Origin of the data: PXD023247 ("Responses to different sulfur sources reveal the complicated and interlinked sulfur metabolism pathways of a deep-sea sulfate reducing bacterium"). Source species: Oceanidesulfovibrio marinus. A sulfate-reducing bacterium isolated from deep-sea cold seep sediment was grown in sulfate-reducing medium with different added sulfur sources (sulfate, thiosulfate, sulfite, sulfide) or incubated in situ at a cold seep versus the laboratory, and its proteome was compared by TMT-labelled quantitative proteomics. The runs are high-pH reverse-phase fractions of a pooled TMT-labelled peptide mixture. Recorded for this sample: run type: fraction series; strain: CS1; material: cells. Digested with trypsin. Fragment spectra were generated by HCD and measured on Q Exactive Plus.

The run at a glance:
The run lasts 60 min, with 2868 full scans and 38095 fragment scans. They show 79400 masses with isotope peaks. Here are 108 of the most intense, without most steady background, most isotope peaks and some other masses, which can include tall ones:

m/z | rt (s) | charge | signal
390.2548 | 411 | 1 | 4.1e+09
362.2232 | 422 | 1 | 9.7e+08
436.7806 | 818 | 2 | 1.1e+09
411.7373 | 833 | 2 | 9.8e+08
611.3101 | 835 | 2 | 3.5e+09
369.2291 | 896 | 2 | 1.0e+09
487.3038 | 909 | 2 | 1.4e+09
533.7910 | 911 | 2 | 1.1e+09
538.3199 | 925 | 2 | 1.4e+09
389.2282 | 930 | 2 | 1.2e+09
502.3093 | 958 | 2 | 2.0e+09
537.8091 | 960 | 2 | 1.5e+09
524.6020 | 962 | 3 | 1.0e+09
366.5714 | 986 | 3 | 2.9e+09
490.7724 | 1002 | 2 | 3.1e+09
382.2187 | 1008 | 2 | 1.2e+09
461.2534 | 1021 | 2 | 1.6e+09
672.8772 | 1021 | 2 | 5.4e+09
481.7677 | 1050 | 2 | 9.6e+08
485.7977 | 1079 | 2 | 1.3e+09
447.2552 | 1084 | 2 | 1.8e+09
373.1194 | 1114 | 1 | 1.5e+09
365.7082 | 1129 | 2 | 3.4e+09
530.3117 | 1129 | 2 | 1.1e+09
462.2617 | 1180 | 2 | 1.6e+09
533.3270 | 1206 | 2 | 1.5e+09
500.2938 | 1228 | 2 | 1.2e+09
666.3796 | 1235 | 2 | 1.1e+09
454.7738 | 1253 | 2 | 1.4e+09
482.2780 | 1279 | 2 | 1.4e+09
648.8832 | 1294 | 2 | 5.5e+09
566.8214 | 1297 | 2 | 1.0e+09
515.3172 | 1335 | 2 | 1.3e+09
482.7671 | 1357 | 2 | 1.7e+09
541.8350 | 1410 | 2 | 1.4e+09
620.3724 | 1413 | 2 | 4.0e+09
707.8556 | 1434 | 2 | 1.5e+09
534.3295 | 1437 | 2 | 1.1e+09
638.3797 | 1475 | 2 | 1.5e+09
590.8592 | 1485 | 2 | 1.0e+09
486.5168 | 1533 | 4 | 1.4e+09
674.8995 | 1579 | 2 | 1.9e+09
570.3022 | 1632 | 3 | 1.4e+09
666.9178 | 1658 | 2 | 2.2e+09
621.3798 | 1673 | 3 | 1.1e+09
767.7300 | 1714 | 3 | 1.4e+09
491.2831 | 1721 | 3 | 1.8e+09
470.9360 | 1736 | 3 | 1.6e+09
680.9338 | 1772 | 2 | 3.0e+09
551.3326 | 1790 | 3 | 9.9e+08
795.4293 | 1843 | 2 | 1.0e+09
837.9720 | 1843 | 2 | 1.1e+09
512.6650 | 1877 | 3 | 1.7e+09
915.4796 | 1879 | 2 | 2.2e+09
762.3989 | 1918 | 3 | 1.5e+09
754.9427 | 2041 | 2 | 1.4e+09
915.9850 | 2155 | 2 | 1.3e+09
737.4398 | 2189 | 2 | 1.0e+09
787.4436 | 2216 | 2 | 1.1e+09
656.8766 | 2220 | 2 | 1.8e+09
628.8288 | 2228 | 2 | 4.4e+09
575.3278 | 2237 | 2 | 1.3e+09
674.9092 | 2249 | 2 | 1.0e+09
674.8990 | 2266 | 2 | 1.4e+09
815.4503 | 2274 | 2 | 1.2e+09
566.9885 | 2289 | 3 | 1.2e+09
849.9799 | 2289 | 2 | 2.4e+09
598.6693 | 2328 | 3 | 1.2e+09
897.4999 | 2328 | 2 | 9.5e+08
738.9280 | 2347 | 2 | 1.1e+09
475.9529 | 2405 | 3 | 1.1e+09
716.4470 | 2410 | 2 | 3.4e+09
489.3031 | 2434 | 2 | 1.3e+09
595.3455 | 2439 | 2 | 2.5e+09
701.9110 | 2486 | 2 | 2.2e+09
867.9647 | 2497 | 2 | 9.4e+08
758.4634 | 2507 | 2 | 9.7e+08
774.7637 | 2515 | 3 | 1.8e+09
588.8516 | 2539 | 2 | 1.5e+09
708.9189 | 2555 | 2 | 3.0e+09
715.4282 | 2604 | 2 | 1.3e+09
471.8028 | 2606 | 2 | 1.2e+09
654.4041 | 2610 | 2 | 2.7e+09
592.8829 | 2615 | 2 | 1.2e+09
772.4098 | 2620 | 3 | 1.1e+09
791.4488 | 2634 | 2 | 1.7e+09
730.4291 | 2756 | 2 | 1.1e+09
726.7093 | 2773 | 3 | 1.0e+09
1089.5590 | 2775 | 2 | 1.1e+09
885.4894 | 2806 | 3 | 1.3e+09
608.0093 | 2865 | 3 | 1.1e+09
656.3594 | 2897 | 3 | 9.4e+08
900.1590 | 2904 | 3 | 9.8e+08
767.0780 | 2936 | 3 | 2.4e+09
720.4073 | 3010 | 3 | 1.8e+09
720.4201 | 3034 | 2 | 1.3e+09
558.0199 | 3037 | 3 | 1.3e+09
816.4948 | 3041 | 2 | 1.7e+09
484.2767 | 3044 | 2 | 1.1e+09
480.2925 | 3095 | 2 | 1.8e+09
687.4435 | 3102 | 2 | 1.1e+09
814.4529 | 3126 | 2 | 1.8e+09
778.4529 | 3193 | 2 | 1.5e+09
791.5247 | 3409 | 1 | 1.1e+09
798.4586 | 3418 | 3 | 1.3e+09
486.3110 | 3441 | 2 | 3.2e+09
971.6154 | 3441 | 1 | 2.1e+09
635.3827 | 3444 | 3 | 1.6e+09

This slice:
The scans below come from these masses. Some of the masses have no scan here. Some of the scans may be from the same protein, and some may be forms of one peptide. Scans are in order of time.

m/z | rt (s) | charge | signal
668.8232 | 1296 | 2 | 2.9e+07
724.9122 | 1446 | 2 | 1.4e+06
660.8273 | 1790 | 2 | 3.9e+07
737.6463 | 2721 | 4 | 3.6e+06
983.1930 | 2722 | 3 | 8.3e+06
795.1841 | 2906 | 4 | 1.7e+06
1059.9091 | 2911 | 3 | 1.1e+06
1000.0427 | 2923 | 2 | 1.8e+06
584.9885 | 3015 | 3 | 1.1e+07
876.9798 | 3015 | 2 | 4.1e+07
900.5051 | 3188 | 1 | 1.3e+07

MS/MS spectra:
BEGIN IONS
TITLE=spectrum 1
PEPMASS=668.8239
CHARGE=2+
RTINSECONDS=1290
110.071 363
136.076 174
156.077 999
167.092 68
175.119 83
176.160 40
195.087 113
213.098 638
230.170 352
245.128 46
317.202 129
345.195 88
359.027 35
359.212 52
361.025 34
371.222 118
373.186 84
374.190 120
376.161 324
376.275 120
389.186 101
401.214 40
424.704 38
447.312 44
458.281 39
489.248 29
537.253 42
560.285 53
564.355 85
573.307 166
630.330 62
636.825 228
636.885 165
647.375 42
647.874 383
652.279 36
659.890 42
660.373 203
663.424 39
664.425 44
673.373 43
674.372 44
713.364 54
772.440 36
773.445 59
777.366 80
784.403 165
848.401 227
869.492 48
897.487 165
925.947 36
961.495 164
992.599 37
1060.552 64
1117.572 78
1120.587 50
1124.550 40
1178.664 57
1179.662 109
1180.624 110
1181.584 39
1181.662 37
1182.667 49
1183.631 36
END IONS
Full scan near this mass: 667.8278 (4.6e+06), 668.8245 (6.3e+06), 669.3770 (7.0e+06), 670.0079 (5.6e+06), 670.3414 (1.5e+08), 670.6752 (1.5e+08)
Peaks accounted for:
110.071,imm H
136.076,imm Y
156.077,y1
195.087,y2-18
213.098,y2
230.170,tag ion
359.212,b1
376.161,y3
389.186,internal GM(ox)AI
458.281,b2
489.248,y4
560.285,y5
573.307,b3
630.330,b4
636.825,prec-64(2+)
713.364,b5-64
777.366,b5
784.403,b6-64
848.401,b6
897.487,b7-64
961.495,b7
1060.552,b8-64
1117.572,b9-64
1124.550,b8
Potential peptides:
#1 (tmt)-EVDGM(ox)AIYGH | 99%

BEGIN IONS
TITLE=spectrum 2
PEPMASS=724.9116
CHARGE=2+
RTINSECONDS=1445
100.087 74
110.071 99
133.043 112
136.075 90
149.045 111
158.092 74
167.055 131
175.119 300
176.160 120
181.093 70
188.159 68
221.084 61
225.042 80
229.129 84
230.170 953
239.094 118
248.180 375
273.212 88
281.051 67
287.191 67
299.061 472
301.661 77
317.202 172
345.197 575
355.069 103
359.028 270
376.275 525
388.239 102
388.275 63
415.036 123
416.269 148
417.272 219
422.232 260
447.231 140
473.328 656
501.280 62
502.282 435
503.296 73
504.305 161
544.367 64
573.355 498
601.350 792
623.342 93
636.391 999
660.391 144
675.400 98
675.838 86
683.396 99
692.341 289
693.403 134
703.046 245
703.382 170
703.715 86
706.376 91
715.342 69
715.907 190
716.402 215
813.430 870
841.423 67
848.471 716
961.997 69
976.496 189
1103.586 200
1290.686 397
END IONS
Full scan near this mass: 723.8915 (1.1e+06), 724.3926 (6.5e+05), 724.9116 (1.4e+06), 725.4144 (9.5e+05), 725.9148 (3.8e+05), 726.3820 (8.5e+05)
Peaks accounted for:
136.075,imm Y
230.170,tag ion
287.191,b1
376.275,y1
388.239,b2
473.328,y2
502.282,b3
573.355,a4
601.350,b4
636.391,y3
715.907,prec-18(2+)
716.402,prec-17(2+)
813.430,b6
848.471,y5
976.496,b7
Potential peptides:
#1 (tmt)-GTNVPDYPK(tmt) | 99%

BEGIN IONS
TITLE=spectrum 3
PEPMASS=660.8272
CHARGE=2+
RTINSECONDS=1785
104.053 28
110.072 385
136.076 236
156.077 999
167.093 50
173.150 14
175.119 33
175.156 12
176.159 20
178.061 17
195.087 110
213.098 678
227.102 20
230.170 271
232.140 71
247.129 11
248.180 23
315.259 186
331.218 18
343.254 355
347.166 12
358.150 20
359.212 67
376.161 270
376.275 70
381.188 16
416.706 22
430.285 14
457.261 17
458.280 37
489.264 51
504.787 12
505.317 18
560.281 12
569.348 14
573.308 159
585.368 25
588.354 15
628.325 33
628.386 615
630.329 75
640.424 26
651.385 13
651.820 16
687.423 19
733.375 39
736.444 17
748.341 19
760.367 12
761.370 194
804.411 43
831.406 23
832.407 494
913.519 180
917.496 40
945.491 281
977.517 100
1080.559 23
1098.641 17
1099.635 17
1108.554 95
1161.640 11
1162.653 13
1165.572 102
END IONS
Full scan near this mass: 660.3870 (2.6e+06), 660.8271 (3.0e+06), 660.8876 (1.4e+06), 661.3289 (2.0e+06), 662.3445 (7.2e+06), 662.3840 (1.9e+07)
Against scan 1, the neutral mass is about 15.99 Da lighter. Recurring here: scan 1's b1, b2, b3, b4, y1, y2, y3 and y5. Shifted by that mass: scan 1's b5 to 761.370, b6 to 832.407, b7 to 945.491, b8 to 1108.554.
Peaks accounted for:
104.053,imm M
110.072,imm H
136.076,imm Y
156.077,y1
195.087,y2-18
213.098,y2
230.170,tag ion
331.218,a1
358.150,y3-18
359.212,b1
376.161,y3
430.285,a2
458.280,b2
560.281,y5
573.308,b3
630.329,b4
651.820,prec-18(2+)
733.375,a5
748.341,y7
761.370,b5
804.411,a6
832.407,b6
917.496,a7
945.491,b7
1080.559,a8
1108.554,b8
1165.572,b9
Potential peptides:
#1 (tmt)-EVDGMAIYGH | 99%

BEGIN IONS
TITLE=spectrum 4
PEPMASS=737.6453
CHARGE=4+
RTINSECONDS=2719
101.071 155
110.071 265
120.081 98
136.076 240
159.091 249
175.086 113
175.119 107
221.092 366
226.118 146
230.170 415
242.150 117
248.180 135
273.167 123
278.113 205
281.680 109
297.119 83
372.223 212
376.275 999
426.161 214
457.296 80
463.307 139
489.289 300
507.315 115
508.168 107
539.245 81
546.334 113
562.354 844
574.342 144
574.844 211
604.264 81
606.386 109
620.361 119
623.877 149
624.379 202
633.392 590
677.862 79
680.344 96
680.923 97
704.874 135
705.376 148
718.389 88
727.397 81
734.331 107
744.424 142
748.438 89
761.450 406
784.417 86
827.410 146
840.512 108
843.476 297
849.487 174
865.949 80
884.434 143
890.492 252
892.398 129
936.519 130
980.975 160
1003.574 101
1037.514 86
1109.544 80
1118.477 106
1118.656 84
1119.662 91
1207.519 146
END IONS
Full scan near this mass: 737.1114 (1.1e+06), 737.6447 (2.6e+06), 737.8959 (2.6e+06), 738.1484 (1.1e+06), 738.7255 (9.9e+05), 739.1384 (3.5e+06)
Peaks accounted for:
101.071,imm Q
136.076,imm Y
159.091,imm W
226.118,internal PQ
230.170,tag ion
242.150,internal IQ
273.167,y2-17(2+)
278.113,internal NY
281.680,y2(2+)
376.275,y1
508.168,internal NYDD
562.354,y2
633.392,y3
677.862,b10(2+)
718.389,b11-18(2+)
727.397,b11(2+)
744.424,y4-17
761.450,y4
784.417,b12(2+)
843.476,b5
865.949,b13(2+)
980.975,b15(2+)
1037.514,b16(2+)
Potential peptides:
#1 LENEK(tmt)PQGQTVNYDDLIQAWK(tmt) | 99%

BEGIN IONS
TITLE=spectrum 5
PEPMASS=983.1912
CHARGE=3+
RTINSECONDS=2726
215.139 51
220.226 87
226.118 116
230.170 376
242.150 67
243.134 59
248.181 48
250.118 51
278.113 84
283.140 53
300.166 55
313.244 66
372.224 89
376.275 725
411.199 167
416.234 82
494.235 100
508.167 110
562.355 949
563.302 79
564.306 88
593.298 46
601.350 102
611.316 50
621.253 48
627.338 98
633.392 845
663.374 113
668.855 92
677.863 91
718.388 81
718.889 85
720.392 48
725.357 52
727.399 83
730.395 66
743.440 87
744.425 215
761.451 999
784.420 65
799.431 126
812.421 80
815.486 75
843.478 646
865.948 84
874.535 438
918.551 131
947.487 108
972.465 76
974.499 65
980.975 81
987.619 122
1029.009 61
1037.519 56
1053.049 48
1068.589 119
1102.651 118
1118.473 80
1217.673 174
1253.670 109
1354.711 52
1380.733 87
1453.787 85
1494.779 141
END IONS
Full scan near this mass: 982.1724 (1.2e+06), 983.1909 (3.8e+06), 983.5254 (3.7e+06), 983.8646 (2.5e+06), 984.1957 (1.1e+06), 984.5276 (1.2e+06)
The same neutral mass as scan 4, at another charge and at about the same time. The peaks in common include that scan's b12(2+), b13(2+), b15(2+), b16(2+), y1, y2, y3 and y4.
Peaks accounted for:
215.139,a2
226.118,internal PQ
230.170,tag ion
242.150,internal IQ
243.134,b2
250.118,internal NY-28
278.113,internal NY
283.140,internal PQG
376.275,y1
411.199,internal PQGQ
508.167,internal NYDD
562.355,y2
601.350,internal NEK(tmt)
611.316,internal PQGQTV
627.338,b9(2+)
633.392,y3
668.855,b10-18(2+)
677.863,b10(2+)
718.388,b11-18(2+)
718.889,b11-17(2+)
727.399,b11(2+)
730.395,internal ENEK(tmt)
743.440,y4-18
744.425,y4-17
761.451,y4
784.420,b12(2+)
815.486,a5
843.478,b5
865.948,b13(2+)
874.535,y5
972.465,b15-17(2+)
980.975,b15(2+)
987.619,y6
1029.009,b16-17(2+)
1037.519,b16(2+)
1053.049,y16(2+)
1068.589,b7
1102.651,y7
1217.673,y8
1253.670,b9
1354.711,b10
1380.733,y9
1453.787,b11
1494.779,y10
Potential peptides:
#1 LENEK(tmt)PQGQTVNYDDLIQAWK(tmt) | 99%

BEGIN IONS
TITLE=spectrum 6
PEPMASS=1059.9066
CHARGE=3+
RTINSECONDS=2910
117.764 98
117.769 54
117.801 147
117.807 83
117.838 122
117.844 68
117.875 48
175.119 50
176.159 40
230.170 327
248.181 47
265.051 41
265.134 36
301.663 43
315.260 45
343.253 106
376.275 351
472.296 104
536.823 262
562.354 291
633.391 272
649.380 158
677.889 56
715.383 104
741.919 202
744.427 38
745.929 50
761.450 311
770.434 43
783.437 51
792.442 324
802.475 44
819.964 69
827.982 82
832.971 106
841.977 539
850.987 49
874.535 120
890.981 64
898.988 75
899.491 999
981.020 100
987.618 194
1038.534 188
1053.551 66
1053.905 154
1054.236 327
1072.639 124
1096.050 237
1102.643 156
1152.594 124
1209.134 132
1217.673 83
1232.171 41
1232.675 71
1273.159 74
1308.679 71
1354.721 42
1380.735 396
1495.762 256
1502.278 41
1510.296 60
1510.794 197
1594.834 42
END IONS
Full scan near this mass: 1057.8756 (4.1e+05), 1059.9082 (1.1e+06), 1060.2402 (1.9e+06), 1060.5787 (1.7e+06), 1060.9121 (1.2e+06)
Compared with scan 4, this peptide measures about 230.15 Da heavier. Shared peaks include that scan's y1, y2, y3 and y4. Moved by the same mass, divided by the ion's charge: that scan's b12(2+) to 899.491, b13(2+) to 981.020, b15(2+) to 1096.050, b16(2+) to 1152.594.
Peaks accounted for:
230.170,tag ion
315.260,a1
343.253,b1
376.275,y1
472.296,b2
536.823,b5(2+)
562.354,y2
633.391,y3
649.380,b7(2+)
677.889,b8(2+)
715.383,b4
741.919,b9(2+)
744.427,y4-17
761.450,y4
783.437,b10-18(2+)
792.442,b10(2+)
832.971,b11-18(2+)
841.977,b11(2+)
874.535,y5
890.981,b12-17(2+)
899.491,b12(2+)
981.020,b13(2+)
987.618,y6
1038.534,b14(2+)
1053.905,prec-18(3+)
1054.236,prec-17(3+)
1072.639,b5
1096.050,b15(2+)
1102.643,y7
1152.594,b16(2+)
1209.134,b17(2+)
1217.673,y8
1232.171,y17(2+)
1232.675,y17(2+) M+1
1273.159,b18(2+)
1308.679,b19(2+)
1380.735,y9
1495.762,y10
1594.834,y11
Potential peptides:
#1 (tmt)-LENEK(tmt)PQGQTVN(deam)YDDLIQAWK(tmt) | 99%

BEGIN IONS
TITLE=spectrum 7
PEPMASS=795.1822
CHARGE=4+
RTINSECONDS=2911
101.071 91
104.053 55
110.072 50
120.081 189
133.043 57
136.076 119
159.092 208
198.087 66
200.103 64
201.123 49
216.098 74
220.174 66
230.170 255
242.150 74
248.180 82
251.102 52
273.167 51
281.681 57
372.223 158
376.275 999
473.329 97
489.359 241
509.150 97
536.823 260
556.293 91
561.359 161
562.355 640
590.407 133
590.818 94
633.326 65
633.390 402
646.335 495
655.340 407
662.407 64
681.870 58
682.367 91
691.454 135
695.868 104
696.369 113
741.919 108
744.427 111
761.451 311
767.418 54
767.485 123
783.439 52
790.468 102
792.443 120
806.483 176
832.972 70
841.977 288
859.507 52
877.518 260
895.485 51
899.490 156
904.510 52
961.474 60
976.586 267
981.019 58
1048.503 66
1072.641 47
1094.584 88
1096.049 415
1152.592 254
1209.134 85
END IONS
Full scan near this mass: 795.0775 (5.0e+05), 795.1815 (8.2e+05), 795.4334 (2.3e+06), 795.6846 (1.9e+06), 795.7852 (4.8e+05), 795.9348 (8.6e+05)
Same neutral mass as scan 6, in a different charge state and at about the same time. The peaks in common include that scan's b13(2+), b15(2+), b16(2+), b17(2+), y1, y2, y3 and y4.
Peaks accounted for:
101.071,imm Q
136.076,imm Y
159.092,imm W
200.103,internal QA
201.123,internal TV
230.170,tag ion
242.150,internal IQ
273.167,y2-17(2+)
281.681,y2(2+)
376.275,y1
509.150,internal N(deam)YDD
536.823,b5(2+)
562.355,y2
633.390,y3
681.870,y9-18(2+)
682.367,y9-18(2+) M+1
741.919,b9(2+)
744.427,y4-17
761.451,y4
783.439,b10-18(2+)
792.443,b10(2+)
832.972,b11-18(2+)
841.977,b11(2+)
899.490,b12(2+)
981.019,b13(2+)
1072.641,b5
1096.049,b15(2+)
1152.592,b16(2+)
1209.134,b17(2+)
Potential peptides:
#1 (tmt)-LENEK(tmt)PQGQTVN(deam)YDDLIQAWK(tmt) | 98%

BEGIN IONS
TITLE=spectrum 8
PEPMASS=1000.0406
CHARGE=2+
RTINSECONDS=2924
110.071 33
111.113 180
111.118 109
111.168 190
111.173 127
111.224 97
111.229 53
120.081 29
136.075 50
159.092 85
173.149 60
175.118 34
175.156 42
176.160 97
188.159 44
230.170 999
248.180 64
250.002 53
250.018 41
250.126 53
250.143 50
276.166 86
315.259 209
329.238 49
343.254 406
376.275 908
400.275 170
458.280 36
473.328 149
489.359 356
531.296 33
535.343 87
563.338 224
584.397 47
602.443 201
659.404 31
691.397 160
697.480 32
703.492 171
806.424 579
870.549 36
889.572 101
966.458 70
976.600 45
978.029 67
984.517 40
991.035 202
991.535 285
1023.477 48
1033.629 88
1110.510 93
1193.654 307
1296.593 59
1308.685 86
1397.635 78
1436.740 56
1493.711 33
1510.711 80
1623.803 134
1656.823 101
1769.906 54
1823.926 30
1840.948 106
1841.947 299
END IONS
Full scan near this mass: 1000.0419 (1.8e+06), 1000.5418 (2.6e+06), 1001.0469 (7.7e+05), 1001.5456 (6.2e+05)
Peaks accounted for:
136.075,imm Y
159.092,imm W
230.170,tag ion
315.259,a1
343.254,b1
376.275,y1
400.275,b2
489.359,y2
535.343,a3
563.338,b3
602.443,y3
691.397,b4
703.492,y4
806.424,b5
889.572,y5
966.458,b6
976.600,y6
991.035,prec-18(2+)
991.535,prec-17(2+)
1023.477,b7
1033.629,y7
1110.510,b8
1193.654,y8
1296.593,b9
1308.685,y9
1397.635,b10
1436.740,y10
1510.711,b11
1623.803,b12
1656.823,y12
Potential peptides:
#1 (tmt)-LGYQDC(cam)GSWTLLK(tmt) | 99%

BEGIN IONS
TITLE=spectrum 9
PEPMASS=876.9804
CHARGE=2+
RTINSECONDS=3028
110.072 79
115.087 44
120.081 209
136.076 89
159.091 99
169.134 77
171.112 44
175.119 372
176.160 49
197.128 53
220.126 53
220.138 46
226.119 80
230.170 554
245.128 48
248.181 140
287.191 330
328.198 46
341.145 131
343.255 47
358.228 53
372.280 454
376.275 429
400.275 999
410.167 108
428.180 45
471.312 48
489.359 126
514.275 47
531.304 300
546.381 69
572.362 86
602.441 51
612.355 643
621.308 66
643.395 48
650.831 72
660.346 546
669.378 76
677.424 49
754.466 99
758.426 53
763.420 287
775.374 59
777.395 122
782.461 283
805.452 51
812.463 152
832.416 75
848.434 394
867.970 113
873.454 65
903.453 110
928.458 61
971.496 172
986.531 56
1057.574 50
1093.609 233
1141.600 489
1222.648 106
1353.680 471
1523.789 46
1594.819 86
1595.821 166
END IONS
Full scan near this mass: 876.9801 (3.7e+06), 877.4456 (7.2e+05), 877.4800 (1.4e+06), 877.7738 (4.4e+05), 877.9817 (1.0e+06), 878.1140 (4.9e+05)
Peaks accounted for:
159.091,imm W
169.134,internal PV-28
171.112,internal GL
175.119,y1
197.128,internal PV
230.170,tag ion
287.191,b1
328.198,y3-17
372.280,a2
400.275,b2
514.275,y4-17
531.304,y4
612.355,b4
660.346,y5
669.378,b5
754.466,a6
775.374,y6
782.461,b6
867.970,prec-18(2+)
971.496,y8
1093.609,b9
1141.600,y10
1222.648,b10
1353.680,y12
Potential peptides:
#1 (tmt)-GLPN(deam)GLPVDEWGIR | 99%

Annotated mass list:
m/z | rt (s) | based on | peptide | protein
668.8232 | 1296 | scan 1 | (tmt)-EVDGM(ox)AIYGH | Carbohydrate ABC transporter substrate-binding protein (A0A6P1ZCR0)
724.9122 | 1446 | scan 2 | (tmt)-GTNVPDYPK(tmt) | Carbohydrate ABC transporter substrate-binding protein (A0A6P1ZCR0)
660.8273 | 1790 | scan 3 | (tmt)-EVDGMAIYGH | Carbohydrate ABC transporter substrate-binding protein (A0A6P1ZCR0)
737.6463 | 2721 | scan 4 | LENEK(tmt)PQGQTVNYDDLIQAWK(tmt) | Carbohydrate ABC transporter substrate-binding protein (A0A6P1ZCR0)
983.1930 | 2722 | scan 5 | LENEK(tmt)PQGQTVNYDDLIQAWK(tmt) | Carbohydrate ABC transporter substrate-binding protein (A0A6P1ZCR0)
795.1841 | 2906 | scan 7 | (tmt)-LENEK(tmt)PQGQTVN(deam)YDDLIQAWK(tmt) | Carbohydrate ABC transporter substrate-binding protein (A0A6P1ZCR0)
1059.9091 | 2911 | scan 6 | (tmt)-LENEK(tmt)PQGQTVN(deam)YDDLIQAWK(tmt) | Carbohydrate ABC transporter substrate-binding protein (A0A6P1ZCR0)
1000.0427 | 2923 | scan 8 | (tmt)-LGYQDC(cam)GSWTLLK(tmt) | Carbohydrate ABC transporter substrate-binding protein (A0A6P1ZCR0)
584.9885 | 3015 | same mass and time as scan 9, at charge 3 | (tmt)-GLPN(deam)GLPVDEWGIR | Carbohydrate ABC transporter substrate-binding protein (A0A6P1ZCR0)
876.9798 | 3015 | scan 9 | (tmt)-GLPN(deam)GLPVDEWGIR | Carbohydrate ABC transporter substrate-binding protein (A0A6P1ZCR0)
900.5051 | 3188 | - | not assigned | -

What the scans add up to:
- Scans 1, 2, 3, 4, 5, 6, 7, 8 and 9: 5 peptides of Carbohydrate ABC transporter substrate-binding protein (DQK91_16830, A0A6P1ZCR0). These scans cover residues 240-249, 277-290, 395-407, 477-485 and 555-575 of its 580 residues.